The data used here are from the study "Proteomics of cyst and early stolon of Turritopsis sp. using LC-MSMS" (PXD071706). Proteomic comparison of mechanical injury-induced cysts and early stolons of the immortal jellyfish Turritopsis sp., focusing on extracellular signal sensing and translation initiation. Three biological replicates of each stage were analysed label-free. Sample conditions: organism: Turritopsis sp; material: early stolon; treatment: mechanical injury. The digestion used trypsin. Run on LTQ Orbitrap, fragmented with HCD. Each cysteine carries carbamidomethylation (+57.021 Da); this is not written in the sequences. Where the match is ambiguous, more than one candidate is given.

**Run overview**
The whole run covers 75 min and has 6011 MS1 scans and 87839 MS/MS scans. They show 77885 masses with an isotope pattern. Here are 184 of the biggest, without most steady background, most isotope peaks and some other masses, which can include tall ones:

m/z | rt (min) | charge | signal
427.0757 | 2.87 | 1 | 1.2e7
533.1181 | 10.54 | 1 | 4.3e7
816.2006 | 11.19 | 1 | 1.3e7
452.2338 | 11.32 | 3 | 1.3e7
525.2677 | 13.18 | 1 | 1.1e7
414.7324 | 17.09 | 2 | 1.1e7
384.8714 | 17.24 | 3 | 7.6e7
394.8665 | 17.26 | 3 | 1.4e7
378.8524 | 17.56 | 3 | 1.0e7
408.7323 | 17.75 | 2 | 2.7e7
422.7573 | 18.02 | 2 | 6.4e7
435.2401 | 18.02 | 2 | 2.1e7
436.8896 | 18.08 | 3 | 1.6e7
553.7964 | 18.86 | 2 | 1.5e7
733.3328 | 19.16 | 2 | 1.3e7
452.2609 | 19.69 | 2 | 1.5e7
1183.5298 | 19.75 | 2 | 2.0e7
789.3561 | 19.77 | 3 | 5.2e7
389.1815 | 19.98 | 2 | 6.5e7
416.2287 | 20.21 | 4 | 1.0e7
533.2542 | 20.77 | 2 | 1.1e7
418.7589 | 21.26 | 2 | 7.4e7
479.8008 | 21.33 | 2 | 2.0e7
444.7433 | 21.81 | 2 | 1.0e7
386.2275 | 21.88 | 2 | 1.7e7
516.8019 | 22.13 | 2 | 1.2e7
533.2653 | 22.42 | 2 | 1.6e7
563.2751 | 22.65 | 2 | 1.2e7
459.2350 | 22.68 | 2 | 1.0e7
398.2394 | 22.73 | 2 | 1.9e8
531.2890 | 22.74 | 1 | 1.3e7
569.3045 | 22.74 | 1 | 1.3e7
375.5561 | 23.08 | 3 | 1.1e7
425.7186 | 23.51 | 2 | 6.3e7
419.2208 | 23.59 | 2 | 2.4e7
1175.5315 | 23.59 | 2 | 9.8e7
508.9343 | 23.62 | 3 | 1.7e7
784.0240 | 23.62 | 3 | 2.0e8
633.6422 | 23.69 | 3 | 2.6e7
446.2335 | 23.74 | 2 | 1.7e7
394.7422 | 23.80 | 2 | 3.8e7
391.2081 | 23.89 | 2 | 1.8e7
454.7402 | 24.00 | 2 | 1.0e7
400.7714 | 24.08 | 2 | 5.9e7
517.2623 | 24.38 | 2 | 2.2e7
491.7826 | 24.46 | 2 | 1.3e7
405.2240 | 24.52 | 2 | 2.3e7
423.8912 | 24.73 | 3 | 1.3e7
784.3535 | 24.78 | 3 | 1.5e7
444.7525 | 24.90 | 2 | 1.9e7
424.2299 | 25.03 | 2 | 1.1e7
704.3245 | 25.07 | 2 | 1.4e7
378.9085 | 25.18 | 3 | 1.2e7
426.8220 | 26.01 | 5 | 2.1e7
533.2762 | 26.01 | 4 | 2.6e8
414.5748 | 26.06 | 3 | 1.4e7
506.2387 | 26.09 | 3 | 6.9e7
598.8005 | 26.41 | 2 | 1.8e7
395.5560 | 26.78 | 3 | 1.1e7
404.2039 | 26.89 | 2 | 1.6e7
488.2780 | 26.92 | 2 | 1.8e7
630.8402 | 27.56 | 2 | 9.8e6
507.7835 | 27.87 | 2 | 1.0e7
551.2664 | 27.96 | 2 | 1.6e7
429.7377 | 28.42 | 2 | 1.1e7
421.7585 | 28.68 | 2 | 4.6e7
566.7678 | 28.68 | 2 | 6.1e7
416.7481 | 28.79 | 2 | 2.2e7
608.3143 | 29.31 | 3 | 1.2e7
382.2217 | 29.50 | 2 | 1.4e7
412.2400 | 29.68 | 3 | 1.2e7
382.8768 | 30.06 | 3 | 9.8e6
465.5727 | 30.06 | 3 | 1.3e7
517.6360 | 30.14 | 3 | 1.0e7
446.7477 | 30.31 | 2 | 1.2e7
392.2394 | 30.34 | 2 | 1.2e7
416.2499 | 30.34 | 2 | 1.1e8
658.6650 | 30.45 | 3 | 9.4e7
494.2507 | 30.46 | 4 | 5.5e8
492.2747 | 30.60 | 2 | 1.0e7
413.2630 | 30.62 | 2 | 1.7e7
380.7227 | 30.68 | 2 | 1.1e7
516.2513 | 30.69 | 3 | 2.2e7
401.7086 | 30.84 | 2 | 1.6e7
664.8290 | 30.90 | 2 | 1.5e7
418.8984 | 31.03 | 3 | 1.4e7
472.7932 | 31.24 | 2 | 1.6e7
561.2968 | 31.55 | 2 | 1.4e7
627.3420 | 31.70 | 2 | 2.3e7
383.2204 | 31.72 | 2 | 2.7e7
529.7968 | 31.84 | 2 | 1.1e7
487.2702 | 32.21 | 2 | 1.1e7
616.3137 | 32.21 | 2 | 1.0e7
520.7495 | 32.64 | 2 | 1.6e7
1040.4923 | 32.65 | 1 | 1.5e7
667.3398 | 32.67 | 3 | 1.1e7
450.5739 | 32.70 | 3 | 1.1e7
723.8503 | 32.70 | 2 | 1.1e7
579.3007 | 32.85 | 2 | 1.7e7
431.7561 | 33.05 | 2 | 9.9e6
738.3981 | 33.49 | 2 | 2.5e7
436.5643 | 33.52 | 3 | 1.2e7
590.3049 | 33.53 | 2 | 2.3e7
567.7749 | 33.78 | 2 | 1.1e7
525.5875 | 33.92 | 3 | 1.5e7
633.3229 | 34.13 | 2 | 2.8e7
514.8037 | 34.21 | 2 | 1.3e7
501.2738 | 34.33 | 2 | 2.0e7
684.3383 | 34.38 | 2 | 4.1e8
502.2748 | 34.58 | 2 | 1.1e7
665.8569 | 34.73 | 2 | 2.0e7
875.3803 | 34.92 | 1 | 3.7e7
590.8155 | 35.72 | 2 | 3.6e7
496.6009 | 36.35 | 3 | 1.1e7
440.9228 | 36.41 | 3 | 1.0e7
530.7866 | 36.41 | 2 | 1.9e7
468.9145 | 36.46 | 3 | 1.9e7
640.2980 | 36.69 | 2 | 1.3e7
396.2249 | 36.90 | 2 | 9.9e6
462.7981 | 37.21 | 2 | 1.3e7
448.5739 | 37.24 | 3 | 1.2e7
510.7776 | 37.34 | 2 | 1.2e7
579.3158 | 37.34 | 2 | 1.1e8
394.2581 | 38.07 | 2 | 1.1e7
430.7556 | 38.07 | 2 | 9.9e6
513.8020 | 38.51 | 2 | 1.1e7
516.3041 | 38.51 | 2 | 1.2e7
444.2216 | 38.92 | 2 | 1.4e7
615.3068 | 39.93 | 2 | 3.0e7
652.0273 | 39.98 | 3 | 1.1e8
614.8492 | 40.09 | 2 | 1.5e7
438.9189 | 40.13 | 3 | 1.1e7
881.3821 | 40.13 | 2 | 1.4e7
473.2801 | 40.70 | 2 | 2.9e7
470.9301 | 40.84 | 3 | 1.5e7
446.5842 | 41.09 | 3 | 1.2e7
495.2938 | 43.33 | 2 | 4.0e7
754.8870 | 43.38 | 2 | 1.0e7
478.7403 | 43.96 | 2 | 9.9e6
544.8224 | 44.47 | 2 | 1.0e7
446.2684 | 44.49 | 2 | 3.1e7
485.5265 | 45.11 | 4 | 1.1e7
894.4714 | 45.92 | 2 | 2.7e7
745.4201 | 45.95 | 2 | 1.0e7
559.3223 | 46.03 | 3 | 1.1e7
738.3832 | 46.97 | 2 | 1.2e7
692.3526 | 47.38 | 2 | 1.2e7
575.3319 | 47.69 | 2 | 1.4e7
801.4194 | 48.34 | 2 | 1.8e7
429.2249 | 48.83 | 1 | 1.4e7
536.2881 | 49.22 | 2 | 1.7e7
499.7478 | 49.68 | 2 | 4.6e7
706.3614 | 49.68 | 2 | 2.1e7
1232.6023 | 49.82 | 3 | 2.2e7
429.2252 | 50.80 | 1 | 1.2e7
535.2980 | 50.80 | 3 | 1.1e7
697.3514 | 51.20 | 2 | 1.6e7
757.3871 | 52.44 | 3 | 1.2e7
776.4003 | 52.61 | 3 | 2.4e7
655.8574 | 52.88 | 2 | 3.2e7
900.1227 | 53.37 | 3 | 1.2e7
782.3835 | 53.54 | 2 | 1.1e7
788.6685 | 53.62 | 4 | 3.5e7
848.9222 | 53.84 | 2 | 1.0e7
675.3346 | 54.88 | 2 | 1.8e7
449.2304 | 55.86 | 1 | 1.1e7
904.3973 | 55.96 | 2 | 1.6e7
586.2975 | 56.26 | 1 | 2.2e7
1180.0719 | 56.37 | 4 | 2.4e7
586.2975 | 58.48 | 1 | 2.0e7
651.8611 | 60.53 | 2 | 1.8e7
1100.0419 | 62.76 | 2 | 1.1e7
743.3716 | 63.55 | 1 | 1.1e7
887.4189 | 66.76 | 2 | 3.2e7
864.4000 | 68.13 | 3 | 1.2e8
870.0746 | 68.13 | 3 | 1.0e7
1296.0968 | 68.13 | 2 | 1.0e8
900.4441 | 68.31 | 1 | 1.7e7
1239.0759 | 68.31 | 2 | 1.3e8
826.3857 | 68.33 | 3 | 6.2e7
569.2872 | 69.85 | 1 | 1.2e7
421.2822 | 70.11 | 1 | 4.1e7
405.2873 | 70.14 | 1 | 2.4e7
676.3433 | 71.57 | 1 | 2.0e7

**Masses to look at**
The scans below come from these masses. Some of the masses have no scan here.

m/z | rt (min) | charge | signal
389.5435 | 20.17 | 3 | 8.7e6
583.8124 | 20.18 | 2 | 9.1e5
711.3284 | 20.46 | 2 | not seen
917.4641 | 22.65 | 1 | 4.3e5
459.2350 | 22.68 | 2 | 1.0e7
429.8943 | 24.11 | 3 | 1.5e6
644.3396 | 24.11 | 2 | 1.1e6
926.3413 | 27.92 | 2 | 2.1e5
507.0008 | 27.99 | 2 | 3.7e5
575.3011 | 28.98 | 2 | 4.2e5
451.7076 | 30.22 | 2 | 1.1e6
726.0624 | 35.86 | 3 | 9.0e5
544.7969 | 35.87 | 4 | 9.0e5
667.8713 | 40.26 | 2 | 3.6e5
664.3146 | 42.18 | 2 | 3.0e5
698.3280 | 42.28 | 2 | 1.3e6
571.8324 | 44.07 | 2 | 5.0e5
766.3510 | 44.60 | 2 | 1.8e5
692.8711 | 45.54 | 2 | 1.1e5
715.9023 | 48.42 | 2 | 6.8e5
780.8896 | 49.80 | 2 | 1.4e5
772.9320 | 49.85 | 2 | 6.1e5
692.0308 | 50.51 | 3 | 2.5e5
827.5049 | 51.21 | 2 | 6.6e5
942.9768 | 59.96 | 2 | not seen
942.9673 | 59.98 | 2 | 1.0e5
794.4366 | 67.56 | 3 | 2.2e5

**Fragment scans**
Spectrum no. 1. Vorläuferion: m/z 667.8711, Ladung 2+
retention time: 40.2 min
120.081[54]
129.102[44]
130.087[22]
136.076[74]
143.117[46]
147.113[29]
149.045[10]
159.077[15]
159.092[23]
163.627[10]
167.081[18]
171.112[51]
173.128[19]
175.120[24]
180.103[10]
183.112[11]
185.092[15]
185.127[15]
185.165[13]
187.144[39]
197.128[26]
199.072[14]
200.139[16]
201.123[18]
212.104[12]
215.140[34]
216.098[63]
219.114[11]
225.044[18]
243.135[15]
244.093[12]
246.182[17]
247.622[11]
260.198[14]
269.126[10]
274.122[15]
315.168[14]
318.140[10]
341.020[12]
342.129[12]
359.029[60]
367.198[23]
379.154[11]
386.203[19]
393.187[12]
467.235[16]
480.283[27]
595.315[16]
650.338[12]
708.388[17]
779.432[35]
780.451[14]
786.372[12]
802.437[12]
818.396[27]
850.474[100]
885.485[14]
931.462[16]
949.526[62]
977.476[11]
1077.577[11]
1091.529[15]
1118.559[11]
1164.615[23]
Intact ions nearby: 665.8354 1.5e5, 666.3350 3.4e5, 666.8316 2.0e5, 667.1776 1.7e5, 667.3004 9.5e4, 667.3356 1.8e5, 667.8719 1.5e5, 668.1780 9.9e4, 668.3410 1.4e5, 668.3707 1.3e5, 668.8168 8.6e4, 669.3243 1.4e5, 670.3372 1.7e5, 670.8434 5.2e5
Assigned peaks: -
Top candidate: no confident match

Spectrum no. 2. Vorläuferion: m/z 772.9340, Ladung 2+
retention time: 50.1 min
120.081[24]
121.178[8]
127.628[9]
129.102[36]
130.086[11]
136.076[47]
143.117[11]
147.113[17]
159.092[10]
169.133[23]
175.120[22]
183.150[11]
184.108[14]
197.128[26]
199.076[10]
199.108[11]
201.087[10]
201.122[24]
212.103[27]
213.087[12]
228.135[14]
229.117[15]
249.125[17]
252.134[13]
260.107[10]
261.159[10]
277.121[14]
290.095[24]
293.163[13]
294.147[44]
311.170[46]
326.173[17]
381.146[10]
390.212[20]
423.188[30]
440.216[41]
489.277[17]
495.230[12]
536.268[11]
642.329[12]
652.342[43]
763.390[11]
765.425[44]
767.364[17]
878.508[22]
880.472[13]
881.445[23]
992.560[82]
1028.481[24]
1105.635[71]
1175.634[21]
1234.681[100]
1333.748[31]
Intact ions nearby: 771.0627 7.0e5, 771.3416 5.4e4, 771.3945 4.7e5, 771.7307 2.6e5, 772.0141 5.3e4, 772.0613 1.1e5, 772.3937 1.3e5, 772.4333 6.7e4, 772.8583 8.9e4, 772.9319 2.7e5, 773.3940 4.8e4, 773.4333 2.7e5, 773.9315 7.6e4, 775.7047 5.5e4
Assigned peaks: 175.120 (y1), 390.212 (y3), 489.277 (y4), 652.342 (y5), 765.425 (y6), 878.508 (y7), 992.560 (y8), 1105.635 (y9), 1234.681 (y10), 1333.748 (y11), 212.103 (b2), 311.170 (b3), 440.216 (b4), 293.163 (b3-H2O), 294.147 (b3-NH3), 423.188 (b4-NH3), 536.268 (b5-NH3), 763.390 (b7-NH3), 184.108 (a2), 169.133 (PV-CO internal), 197.128 (PV internal), 201.122 (VE-CO internal), 228.135 (IN internal), 229.117 (VE internal), 326.173 (PVE internal), 136.076 (Imm-Y)
Top candidate: NPVEINLLYVQSR
Assignment confidence: 0.99

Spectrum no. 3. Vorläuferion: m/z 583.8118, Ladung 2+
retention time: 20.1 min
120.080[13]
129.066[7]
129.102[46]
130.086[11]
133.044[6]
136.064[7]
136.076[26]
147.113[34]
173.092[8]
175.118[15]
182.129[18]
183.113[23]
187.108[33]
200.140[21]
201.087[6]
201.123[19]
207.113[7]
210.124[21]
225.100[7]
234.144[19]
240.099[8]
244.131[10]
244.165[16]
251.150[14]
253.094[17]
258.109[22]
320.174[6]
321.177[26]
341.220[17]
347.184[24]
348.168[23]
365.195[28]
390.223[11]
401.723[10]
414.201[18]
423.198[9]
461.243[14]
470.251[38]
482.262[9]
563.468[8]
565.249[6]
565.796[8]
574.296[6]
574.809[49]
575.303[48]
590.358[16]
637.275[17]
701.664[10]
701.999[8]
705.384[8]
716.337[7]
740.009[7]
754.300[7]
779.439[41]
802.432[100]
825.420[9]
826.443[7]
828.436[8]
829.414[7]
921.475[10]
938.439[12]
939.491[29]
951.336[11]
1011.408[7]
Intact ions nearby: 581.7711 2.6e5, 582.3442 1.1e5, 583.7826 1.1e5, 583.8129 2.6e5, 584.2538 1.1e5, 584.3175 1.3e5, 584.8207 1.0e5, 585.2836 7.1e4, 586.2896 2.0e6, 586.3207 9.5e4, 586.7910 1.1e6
Assigned peaks: 147.113 (y1), 234.144 (y2), 321.177 (y3), 590.358 (y6), 705.384 (y7), 802.432 (y8), 401.723 (y8(2+)), 939.491 (y9), 470.251 (y9(2+)), 365.195 (b3), 129.102 (y1-H2O), 130.086 (y1-NH3), 921.475 (y9-H2O), 461.243 (y9-H2O(2+)), 210.124 (b2-H2O), 347.184 (b3-H2O), 348.168 (b3-NH3), 716.337 (b7-NH3), 828.436 (b8-H2O), 829.414 (b8-NH3), 200.140 (a2), 574.809 (precursor-H2O(2+)), 575.303 (precursor-NH3(2+)), 183.113 (IS-H2O internal), 201.123 (IS internal), 482.262 (PDVGI internal)
Top candidate: QVHPDVGISSK
Assignment confidence: 0.99

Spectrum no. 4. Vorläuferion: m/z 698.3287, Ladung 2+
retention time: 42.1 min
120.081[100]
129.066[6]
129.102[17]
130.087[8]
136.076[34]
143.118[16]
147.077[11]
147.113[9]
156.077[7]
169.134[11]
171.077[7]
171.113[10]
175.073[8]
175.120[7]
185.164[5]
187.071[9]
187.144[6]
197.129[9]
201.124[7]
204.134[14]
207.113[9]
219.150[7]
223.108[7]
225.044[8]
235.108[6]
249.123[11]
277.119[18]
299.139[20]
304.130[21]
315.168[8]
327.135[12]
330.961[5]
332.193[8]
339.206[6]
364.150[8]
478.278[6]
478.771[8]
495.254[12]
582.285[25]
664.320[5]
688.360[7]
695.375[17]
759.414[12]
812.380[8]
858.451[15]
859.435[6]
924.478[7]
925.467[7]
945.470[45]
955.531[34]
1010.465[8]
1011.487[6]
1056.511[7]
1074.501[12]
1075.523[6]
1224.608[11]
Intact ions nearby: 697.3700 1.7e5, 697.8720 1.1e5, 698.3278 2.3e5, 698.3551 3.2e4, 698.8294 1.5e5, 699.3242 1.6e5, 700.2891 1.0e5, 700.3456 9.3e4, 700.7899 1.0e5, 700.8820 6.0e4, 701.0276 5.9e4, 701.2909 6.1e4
Assigned peaks: 147.113 (y1), 204.134 (y2), 332.193 (y3), 495.254 (y4), 582.285 (y5), 695.375 (y6), 858.451 (y7), 945.470 (y8), 1074.501 (y9), 175.073 (b2), 129.102 (y1-H2O), 130.087 (y1-NH3), 315.168 (y3-NH3), 1056.511 (y9-H2O), 304.130 (b3-H2O), 147.077 (a2), 201.124 (LS internal), 207.113 (SF-CO internal), 235.108 (SF internal), 249.123 (FE-CO internal), 277.119 (FE internal), 364.150 (SFE internal), 120.081 (Imm-F), 136.076 (Imm-Y)
Top candidate: SSFESYLSYQGK
Assignment confidence: 0.99

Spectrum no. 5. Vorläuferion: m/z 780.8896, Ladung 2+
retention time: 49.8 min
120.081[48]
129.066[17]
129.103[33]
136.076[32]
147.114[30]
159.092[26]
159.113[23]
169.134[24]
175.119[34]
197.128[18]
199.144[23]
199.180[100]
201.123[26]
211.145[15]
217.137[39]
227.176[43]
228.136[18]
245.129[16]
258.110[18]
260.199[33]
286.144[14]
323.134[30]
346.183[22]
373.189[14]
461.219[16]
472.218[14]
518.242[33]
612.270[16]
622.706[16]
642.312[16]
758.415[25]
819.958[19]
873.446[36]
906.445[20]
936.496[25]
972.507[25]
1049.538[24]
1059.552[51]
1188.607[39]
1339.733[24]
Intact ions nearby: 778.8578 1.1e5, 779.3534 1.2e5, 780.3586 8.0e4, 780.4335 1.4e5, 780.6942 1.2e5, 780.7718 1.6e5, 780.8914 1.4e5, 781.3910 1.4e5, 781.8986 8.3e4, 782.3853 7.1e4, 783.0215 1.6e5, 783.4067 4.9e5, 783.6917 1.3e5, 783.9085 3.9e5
Assigned peaks: 175.119 (y1), 346.183 (y3), 461.219 (y4), 758.415 (y7), 873.446 (y8), 972.507 (y9), 1059.552 (y10), 1188.607 (y11), 245.129 (b2), 373.189 (b3), 217.137 (a2)
Top candidate: MLQESVDALLDNGR
Assignment confidence: 0.99

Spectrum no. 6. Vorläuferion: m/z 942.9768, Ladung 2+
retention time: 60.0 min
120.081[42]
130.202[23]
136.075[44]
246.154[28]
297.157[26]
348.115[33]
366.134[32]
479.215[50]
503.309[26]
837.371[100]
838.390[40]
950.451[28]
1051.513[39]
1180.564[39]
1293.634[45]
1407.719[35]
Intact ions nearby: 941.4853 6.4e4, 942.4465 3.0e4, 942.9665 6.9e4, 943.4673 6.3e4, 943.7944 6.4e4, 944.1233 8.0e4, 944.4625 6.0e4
Assigned peaks: 246.154 (y2), 837.371 (y7), 950.451 (y8), 1051.513 (y9), 1180.564 (y10), 1293.634 (y11), 366.134 (b3), 479.215 (b4), 348.115 (b3-H2O), 136.075 (Imm-Y)
Top candidate: DSYLILETLPSEYDAR
Assignment confidence: 0.90

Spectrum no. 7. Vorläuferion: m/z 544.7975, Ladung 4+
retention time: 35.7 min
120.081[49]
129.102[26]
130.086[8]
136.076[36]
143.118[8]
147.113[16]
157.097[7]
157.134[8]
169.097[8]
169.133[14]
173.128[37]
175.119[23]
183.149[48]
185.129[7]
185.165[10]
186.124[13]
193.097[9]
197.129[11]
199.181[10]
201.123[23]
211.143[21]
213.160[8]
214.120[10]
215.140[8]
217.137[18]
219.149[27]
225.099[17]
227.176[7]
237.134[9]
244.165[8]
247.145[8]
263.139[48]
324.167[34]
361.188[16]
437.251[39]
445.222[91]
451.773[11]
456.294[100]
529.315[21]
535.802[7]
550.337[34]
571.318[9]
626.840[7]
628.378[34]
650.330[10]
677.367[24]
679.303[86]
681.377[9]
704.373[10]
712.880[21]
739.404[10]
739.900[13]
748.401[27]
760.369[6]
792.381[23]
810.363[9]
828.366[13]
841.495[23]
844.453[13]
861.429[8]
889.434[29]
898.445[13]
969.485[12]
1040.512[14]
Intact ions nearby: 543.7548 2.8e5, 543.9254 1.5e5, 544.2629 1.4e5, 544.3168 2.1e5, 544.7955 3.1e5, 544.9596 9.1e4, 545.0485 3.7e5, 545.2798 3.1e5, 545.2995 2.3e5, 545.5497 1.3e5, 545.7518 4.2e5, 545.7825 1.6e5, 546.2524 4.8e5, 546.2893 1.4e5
Assigned peaks: 175.119 (y1), 456.294 (y4), 571.318 (y5), 626.840 (y11(2+)), 677.367 (y12(2+)), 712.880 (y13(2+)), 748.401 (y14(2+)), 225.099 (b2), 324.167 (b3), 437.251 (b4), 550.337 (b5), 681.377 (b6), 704.373 (y13-NH3(2+)), 739.404 (y14-H2O(2+)), 739.900 (y14-NH3(2+))
Top candidate: SHVIIMAATNRPNSIDPALR
Assignment confidence: 0.99

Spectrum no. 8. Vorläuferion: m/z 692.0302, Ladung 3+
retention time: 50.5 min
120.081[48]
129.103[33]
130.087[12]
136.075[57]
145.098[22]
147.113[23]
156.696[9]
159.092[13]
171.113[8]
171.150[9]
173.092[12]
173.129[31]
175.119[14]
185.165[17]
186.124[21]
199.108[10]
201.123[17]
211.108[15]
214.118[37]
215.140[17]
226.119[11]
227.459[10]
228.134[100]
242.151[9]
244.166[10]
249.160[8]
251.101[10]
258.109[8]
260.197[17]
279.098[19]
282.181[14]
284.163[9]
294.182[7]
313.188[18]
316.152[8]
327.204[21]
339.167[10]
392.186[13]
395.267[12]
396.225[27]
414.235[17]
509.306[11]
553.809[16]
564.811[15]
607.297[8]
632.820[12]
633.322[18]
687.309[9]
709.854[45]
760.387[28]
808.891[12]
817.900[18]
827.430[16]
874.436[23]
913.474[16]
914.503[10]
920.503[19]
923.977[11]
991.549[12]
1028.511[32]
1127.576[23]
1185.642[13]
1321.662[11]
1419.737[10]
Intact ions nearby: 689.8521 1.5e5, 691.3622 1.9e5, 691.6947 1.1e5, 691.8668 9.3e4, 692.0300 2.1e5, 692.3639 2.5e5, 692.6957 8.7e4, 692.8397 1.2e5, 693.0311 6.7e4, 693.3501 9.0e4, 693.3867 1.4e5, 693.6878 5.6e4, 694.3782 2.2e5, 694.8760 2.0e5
Assigned peaks: 175.119 (y1), 913.474 (y7), 1028.511 (y8), 1127.576 (y9), 632.820 (y10(2+)), 1321.662 (y11), 709.854 (y12(2+)), 760.387 (y13(2+)), 817.900 (y14(2+)), 874.436 (y15(2+)), 923.977 (y16(2+)), 228.134 (b2), 327.204 (b3), 808.891 (y14-H2O(2+)), 211.108 (b2-NH3), 171.113 (TP-CO internal), 173.129 (TV-CO internal), 186.124 (NV-CO internal), 199.108 (TP internal), 201.123 (TV internal), 214.118 (NV internal), 392.186 (EVY internal), 120.081 (Imm-F), 136.075 (Imm-Y), 633.322 (y10(2+) M+1)
Top candidate: LNVIDTPGHVDFTVEVYR
Assignment confidence: 0.99

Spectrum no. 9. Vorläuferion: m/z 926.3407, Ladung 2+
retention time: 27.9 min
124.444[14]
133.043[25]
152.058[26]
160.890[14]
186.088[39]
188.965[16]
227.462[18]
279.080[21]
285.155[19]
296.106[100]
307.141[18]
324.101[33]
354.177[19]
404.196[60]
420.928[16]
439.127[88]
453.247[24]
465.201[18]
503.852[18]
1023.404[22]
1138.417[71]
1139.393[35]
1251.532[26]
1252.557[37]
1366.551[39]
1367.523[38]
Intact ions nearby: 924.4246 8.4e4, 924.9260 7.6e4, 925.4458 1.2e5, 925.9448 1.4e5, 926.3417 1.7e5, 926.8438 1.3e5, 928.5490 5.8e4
Assigned peaks: -
Top candidate: unknown

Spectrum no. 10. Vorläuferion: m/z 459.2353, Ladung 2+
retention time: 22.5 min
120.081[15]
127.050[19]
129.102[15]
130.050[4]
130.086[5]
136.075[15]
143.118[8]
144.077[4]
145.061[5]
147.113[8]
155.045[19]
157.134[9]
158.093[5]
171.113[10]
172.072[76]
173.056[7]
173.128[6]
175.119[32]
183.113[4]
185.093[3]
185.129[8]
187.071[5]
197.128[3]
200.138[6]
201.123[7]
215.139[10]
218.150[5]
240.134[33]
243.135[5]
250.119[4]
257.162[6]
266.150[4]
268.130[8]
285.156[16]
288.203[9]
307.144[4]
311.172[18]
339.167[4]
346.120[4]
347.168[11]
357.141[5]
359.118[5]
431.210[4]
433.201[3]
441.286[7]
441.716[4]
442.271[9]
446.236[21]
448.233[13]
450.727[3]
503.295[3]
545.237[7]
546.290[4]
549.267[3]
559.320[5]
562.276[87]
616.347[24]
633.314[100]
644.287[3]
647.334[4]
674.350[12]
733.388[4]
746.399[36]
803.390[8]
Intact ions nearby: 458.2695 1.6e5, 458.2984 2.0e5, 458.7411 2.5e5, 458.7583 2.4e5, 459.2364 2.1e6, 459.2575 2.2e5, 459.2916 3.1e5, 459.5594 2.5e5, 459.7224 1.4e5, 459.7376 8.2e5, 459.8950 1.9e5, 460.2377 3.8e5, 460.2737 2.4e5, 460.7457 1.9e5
Assigned peaks: 175.119 (y1), 288.203 (y2), 448.233 (y3), 562.276 (y4), 633.314 (y5), 746.399 (y6), 172.072 (b2), 285.156 (b3), 158.093 (y1-NH3), 431.210 (y3-NH3), 155.045 (b2-NH3), 268.130 (b3-NH3), 339.167 (b4-NH3), 144.077 (a2), 257.162 (a3), 157.134 (LA-CO internal), 185.129 (LA internal), 346.120 (ANC internal)
Top candidate: GNLANCLR
Assignment confidence: 0.99

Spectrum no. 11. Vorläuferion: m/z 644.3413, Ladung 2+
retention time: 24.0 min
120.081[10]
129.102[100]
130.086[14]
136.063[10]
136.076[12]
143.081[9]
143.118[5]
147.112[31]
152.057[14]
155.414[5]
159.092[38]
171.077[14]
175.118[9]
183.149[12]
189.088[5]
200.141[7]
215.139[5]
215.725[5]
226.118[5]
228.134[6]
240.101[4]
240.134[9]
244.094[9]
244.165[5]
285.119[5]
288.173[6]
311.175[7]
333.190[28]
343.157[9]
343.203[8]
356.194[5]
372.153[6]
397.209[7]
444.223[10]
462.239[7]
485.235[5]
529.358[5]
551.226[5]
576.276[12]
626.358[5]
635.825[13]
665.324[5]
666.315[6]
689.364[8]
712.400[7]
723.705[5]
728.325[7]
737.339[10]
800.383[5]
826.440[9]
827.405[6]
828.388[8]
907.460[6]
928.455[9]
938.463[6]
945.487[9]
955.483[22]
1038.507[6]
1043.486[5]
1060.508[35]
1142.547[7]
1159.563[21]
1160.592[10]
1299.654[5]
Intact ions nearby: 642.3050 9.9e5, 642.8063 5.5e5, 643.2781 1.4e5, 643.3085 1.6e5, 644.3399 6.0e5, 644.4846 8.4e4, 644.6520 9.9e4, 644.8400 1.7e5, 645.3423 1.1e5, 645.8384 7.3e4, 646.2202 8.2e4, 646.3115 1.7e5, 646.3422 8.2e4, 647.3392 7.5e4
Assigned peaks: 147.112 (y1), 333.190 (y2), 462.239 (y3), 576.276 (y4), 689.364 (y5), 945.487 (y7), 1060.508 (y8), 1159.563 (y9), 343.203 (b3), 712.400 (b6), 826.440 (b7), 955.483 (b8), 129.102 (y1-H2O), 130.086 (y1-NH3), 444.223 (y3-H2O), 800.383 (y6-NH3), 928.455 (y7-NH3), 1043.486 (y8-NH3), 1142.547 (y9-NH3), 938.463 (b8-NH3), 635.825 (precursor-NH3(2+)), 200.141 (IN-CO internal), 228.134 (IN internal), 244.094 (DQ internal), 356.194 (QIN internal), 372.153 (DQQ internal), 485.235 (DQQI internal), 159.092 (Imm-W)
Top candidate: KVDQQINEWK
Assignment confidence: 0.99

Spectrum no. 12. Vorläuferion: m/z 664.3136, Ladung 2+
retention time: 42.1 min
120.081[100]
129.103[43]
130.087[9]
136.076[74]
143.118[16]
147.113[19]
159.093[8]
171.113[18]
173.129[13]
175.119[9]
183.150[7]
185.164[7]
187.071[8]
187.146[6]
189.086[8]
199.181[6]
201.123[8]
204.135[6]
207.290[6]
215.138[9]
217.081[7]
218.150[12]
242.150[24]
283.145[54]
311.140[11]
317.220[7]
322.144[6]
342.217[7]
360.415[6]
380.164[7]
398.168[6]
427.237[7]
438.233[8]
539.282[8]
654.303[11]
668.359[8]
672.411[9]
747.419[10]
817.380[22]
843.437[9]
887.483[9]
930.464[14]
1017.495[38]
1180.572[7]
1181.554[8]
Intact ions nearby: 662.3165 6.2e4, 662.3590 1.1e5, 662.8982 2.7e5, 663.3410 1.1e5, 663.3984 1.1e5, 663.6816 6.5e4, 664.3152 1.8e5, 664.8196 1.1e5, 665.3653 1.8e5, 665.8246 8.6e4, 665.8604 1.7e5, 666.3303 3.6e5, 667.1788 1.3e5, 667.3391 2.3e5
Assigned peaks: 147.113 (y1), 218.150 (y2), 438.233 (y4), 539.282 (y5), 654.303 (y6), 817.380 (y7), 930.464 (y8), 1017.495 (y9), 1180.572 (y10), 311.140 (b2), 398.168 (b3), 129.103 (y1-H2O), 130.087 (y1-NH3), 201.123 (y2-NH3), 380.164 (b3-H2O), 283.145 (a2), 189.086 (DT-CO internal), 217.081 (DT internal), 120.081 (Imm-F), 136.076 (Imm-Y)
Top candidate: FYSLYDTGYAK
Assignment confidence: 0.99

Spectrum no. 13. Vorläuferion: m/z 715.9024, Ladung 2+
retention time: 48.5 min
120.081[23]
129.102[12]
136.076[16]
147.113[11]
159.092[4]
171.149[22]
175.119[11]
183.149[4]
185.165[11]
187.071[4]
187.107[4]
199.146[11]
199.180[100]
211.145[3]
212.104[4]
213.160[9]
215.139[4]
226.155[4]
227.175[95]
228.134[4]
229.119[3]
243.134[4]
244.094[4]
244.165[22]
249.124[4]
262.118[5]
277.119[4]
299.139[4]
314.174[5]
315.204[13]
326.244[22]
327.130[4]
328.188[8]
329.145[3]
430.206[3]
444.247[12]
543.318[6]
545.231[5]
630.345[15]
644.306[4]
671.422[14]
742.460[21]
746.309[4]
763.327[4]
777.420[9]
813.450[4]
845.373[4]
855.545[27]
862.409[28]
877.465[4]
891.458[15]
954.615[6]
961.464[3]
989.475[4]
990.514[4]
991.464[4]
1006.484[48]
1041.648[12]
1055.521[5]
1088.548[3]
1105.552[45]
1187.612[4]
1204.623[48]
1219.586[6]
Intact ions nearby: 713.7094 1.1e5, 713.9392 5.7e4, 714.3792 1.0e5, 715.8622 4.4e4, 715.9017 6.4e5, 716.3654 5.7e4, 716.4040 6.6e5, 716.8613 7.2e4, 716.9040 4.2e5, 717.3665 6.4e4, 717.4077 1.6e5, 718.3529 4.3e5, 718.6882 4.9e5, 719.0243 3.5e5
Assigned peaks: 147.113 (y1), 244.165 (y2), 315.204 (y3), 444.247 (y4), 543.318 (y5), 630.345 (y6), 777.420 (y7), 891.458 (y8), 1006.484 (y9), 1105.552 (y10), 1204.623 (y11), 227.175 (b2), 326.244 (b3), 129.102 (y1-H2O), 226.155 (y2-H2O), 199.180 (a2), 171.149 (VV-CO internal), 185.165 (IV-CO internal), 187.107 (SV internal), 199.146 (VV internal), 213.160 (IV internal), 229.119 (VE internal), 262.118 (NF internal), 314.174 (VVD internal), 329.145 (VDN internal), 120.081 (Imm-F)
Top candidate: LIVVDNFSVEAPK
Assignment confidence: 0.99

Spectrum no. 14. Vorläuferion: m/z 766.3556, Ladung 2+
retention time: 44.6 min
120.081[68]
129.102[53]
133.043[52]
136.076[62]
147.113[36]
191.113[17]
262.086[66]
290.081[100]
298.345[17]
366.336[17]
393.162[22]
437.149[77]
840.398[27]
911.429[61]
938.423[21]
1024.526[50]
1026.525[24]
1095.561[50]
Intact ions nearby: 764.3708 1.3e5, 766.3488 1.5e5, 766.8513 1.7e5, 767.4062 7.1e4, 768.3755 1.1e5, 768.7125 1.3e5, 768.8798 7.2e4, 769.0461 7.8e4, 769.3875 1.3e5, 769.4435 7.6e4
Assigned peaks: 147.113 (y1), 840.398 (y6), 911.429 (y7), 1095.561 (y9), 290.081 (b2), 437.149 (b3), 129.102 (y1-H2O), 133.043 (a1), 262.086 (a2), 120.081 (Imm-F), 136.076 (Imm-Y)
Top candidate: CEFALAQECLYK
Assignment confidence: 0.99

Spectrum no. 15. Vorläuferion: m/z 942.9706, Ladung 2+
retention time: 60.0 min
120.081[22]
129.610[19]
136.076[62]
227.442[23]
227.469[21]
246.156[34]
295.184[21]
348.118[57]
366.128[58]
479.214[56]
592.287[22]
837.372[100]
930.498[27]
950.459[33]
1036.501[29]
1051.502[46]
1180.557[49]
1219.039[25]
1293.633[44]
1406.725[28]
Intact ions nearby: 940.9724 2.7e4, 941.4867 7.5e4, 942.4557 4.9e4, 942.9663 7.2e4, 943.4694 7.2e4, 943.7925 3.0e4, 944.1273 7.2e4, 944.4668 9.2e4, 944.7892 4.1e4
Same precursor as scan 6 and at about the same time. Recurring here: that scan's b3, b4, y2, y7, y8, y9, y10 and y11.
Assigned peaks: 246.156 (y2), 837.372 (y7), 950.459 (y8), 1051.502 (y9), 1180.557 (y10), 1293.633 (y11), 1406.725 (y12), 366.128 (b3), 479.214 (b4), 348.118 (b3-H2O), 136.076 (Imm-Y)
Top candidate: DSYLILETLPSEYDAR
Assignment confidence: 0.98

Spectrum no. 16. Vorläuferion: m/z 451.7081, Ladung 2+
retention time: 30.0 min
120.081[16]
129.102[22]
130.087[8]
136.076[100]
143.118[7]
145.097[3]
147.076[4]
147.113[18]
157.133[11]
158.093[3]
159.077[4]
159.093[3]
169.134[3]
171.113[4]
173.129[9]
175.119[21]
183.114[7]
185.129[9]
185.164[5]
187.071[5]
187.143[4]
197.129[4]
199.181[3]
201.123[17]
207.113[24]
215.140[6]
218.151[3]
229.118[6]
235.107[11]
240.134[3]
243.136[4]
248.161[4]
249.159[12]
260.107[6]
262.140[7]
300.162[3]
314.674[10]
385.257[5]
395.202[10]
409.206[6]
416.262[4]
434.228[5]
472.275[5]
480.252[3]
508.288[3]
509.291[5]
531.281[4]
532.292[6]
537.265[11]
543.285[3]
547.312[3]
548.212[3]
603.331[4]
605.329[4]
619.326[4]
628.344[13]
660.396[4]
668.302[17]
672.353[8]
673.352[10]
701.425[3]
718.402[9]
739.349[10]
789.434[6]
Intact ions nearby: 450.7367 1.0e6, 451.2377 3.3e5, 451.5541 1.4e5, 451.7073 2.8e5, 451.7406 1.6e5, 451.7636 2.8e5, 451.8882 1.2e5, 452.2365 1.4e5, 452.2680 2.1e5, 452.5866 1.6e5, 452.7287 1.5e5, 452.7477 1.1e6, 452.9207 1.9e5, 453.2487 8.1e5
Assigned peaks: 147.113 (y1), 262.140 (y2), 409.206 (y3), 480.252 (y4), 537.265 (y5), 668.302 (y6), 739.349 (y7), 235.107 (b2), 129.102 (y1-H2O), 130.087 (y1-NH3), 207.113 (a2), 260.107 (AMG internal), 120.081 (Imm-F), 136.076 (Imm-Y)
Top candidate: YAMGAFDK
Assignment confidence: 0.99

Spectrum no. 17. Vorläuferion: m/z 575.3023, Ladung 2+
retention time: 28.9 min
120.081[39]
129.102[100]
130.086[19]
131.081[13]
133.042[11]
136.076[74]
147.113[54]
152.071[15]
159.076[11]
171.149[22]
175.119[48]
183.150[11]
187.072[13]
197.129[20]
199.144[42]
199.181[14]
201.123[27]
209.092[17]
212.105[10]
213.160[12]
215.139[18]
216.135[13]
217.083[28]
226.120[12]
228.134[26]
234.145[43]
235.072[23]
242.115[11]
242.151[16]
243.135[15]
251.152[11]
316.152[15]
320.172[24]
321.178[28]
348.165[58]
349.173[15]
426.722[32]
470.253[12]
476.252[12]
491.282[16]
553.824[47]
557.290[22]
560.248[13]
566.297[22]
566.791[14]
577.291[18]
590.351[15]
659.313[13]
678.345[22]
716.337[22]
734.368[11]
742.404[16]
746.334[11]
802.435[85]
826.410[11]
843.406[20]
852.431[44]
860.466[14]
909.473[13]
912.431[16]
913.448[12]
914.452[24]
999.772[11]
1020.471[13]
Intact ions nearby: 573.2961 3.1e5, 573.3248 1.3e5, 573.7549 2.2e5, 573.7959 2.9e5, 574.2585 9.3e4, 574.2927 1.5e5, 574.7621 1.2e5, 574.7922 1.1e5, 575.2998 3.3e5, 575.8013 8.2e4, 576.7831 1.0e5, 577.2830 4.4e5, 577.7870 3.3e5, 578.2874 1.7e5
Relative to scan 3, the neutral mass is about 17.02 Da lighter. Recurring here: that scan's y1, y2, y3, y6, y8 and y9(2+).
Assigned peaks: 147.113 (y1), 234.145 (y2), 321.178 (y3), 491.282 (y5), 590.351 (y6), 802.435 (y8), 470.253 (y9(2+)), 348.165 (b3), 560.248 (b5), 659.313 (b6), 716.337 (b7), 129.102 (y1-H2O), 130.086 (y1-NH3), 216.135 (y2-H2O), 320.172 (a3), 566.297 (precursor-H2O(2+)), 566.791 (precursor-NH3(2+))
Top candidate: [-17.0265]-QVHPDVGISSK
Assignment confidence: 0.99

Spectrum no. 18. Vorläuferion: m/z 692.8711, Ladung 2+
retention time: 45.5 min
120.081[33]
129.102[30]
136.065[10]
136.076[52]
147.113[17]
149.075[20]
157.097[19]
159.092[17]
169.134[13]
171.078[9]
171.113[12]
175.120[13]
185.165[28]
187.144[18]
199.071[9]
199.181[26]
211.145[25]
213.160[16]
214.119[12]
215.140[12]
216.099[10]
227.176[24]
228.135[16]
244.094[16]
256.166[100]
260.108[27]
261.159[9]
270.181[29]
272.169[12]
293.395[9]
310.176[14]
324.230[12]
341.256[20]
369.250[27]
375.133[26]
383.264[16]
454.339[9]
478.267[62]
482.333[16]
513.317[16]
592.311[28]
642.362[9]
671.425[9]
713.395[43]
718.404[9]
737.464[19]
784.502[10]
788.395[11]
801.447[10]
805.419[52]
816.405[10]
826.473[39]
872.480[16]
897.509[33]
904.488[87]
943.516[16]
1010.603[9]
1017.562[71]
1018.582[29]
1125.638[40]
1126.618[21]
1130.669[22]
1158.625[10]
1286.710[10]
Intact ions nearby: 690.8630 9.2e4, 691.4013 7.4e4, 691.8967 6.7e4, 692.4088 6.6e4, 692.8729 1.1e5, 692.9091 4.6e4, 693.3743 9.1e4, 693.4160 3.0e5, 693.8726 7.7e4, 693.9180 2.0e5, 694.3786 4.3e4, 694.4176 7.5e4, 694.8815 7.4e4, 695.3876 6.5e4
Assigned peaks: 175.120 (y1), 272.169 (y2), 513.317 (y5), 642.362 (y6), 713.395 (y7), 826.473 (y8), 897.509 (y9), 1010.603 (y10), 1125.638 (y11), 260.108 (b2), 375.133 (b3)
Top candidate: MQDLALAEGALPR
Assignment confidence: 0.99

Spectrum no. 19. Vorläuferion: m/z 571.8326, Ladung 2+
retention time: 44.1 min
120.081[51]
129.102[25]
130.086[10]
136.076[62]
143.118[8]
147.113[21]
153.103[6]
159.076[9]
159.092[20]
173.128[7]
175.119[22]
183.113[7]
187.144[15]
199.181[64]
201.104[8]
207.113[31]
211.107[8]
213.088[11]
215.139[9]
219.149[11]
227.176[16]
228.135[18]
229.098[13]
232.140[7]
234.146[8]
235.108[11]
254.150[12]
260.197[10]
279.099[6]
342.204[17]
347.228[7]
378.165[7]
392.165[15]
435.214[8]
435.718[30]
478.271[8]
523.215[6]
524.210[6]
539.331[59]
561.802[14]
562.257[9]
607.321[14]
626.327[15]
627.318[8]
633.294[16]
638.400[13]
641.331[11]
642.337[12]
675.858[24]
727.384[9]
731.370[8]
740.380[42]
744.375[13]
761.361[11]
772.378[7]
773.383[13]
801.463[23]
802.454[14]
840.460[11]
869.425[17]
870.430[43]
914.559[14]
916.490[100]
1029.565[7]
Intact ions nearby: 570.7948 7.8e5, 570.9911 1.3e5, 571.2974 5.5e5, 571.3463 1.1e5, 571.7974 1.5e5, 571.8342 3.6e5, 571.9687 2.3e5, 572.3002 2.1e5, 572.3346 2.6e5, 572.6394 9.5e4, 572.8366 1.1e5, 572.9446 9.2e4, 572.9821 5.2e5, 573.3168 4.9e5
Assigned peaks: 175.119 (y1), 539.331 (y5), 638.400 (y6), 801.463 (y7), 916.490 (y8), 1029.565 (y9), 227.176 (b2), 342.204 (b3), 199.181 (a2), 378.165 (DYV internal), 136.076 (Imm-Y)
Top candidate: LLDYVPIGPR
Assignment confidence: 0.95

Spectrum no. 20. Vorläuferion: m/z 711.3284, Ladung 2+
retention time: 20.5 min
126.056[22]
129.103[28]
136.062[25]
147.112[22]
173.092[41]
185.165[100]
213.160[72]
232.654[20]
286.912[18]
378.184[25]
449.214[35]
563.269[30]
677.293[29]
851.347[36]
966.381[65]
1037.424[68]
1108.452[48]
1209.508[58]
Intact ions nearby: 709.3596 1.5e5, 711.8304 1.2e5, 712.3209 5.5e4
Assigned peaks: 147.112 (y1), 378.184 (y3), 449.214 (y4), 563.269 (y5), 851.347 (y7), 966.381 (y8), 1037.424 (y9), 1108.452 (y10), 1209.508 (y11), 213.160 (b2), 129.103 (y1-H2O), 185.165 (a2), 173.092 (TA internal)
Top candidate: LVTAADCQNACAK
Assignment confidence: 0.99

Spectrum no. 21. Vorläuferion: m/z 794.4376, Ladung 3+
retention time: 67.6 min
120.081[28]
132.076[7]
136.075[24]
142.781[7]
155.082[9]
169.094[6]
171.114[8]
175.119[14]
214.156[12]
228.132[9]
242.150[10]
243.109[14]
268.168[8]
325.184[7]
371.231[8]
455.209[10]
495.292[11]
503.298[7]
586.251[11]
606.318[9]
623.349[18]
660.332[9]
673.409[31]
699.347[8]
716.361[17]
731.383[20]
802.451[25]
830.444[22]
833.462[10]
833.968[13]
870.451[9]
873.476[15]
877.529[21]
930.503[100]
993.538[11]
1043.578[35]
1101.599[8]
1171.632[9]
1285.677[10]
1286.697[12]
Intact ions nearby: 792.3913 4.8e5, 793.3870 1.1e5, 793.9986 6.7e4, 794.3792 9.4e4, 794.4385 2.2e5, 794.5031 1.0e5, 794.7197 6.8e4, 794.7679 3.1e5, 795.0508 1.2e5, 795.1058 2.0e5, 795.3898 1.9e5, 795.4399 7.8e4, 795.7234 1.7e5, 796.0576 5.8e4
Assigned peaks: 175.119 (y1), 503.298 (y4), 673.409 (y6), 802.451 (y7), 873.476 (y8), 930.503 (y9), 1043.578 (y10), 1171.632 (y11), 1285.677 (y12), 833.462 (y16(2+)), 242.150 (b2), 716.361 (b6), 870.451 (b8), 325.184 (b3-H2O), 455.209 (b4-NH3), 586.251 (b5-NH3), 699.347 (b6-NH3), 214.156 (a2), 155.082 (PG internal), 171.114 (GI internal), 243.109 (NQ internal), 268.168 (LPG internal), 495.292 (PGILN internal), 623.349 (PGILNQ internal), 833.968 (y16(2+) M+1)
Top candidate: QLTEMLPGILNQLGAEGLTNLR
Assignment confidence: 0.99

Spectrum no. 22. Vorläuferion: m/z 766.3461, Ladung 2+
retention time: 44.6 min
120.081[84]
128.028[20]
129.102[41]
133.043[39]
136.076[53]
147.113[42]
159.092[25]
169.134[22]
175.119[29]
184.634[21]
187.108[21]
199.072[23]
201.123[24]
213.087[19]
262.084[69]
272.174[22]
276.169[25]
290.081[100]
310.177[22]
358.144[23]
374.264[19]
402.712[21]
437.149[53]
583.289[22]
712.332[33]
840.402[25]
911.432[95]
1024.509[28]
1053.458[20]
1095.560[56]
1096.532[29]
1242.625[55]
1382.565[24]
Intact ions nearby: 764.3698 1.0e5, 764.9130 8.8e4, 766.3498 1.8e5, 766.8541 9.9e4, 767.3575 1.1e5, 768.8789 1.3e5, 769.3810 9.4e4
The same precursor as scan 14 and at about the same time. Shared peaks include scan 14's b2, b3, y1, y6, y7 and y9.
Assigned peaks: 147.113 (y1), 310.177 (y2), 583.289 (y4), 712.332 (y5), 840.402 (y6), 911.432 (y7), 1024.509 (y8), 1095.560 (y9), 1242.625 (y10), 290.081 (b2), 437.149 (b3), 129.102 (y1-H2O), 133.043 (a1), 262.084 (a2), 120.081 (Imm-F), 136.076 (Imm-Y)
Top candidate: CEFALAQECLYK
Assignment confidence: 0.99

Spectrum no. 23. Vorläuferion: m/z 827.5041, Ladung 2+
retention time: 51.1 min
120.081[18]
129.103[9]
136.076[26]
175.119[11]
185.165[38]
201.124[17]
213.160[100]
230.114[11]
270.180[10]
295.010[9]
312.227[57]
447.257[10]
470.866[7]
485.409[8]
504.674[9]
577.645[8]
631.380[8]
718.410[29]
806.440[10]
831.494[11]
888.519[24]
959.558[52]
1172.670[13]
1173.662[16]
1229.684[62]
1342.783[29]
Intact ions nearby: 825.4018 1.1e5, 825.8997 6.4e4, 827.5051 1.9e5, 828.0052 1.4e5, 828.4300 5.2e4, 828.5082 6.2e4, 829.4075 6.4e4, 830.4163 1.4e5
Assigned peaks: 447.257 (y4), 631.380 (y6), 718.410 (y7), 831.494 (y8), 888.519 (y9), 959.558 (y10), 1172.670 (y13), 1229.684 (y14), 1342.783 (y15), 213.160 (b2), 312.227 (b3), 129.103 (y1-H2O), 201.124 (y2-NH3), 185.165 (a2), 230.114 (QT internal), 270.180 (VIG internal)
Top candidate: VLVIGGGVAGLSAIQTAK
Assignment confidence: 0.99

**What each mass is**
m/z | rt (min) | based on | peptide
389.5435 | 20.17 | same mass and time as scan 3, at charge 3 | QVHPDVGISSK
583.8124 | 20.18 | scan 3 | QVHPDVGISSK
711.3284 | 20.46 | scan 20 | LVTAADCQNACAK
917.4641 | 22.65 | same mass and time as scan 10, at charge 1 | GNLANCLR
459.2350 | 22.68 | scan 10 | GNLANCLR
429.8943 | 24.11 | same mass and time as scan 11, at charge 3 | KVDQQINEWK
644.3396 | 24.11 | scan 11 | KVDQQINEWK
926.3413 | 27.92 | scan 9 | unassigned
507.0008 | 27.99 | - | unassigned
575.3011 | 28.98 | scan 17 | [-17.0265]-QVHPDVGISSK
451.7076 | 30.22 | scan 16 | YAMGAFDK
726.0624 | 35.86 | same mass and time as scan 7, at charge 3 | SHVIIMAATNRPNSIDPALR
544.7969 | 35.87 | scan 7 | SHVIIMAATNRPNSIDPALR
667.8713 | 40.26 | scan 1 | unassigned
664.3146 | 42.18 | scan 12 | FYSLYDTGYAK
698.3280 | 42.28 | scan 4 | SSFESYLSYQGK
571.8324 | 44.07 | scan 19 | LLDYVPIGPR
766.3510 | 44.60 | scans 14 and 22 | CEFALAQECLYK
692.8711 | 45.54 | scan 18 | MQDLALAEGALPR
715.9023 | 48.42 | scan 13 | LIVVDNFSVEAPK
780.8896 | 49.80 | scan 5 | MLQESVDALLDNGR
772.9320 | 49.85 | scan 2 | NPVEINLLYVQSR
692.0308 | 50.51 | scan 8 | LNVIDTPGHVDFTVEVYR
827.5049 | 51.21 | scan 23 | VLVIGGGVAGLSAIQTAK
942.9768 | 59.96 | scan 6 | DSYLILETLPSEYDAR
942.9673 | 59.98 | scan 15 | DSYLILETLPSEYDAR
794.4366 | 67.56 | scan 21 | QLTEMLPGILNQLGAEGLTNLR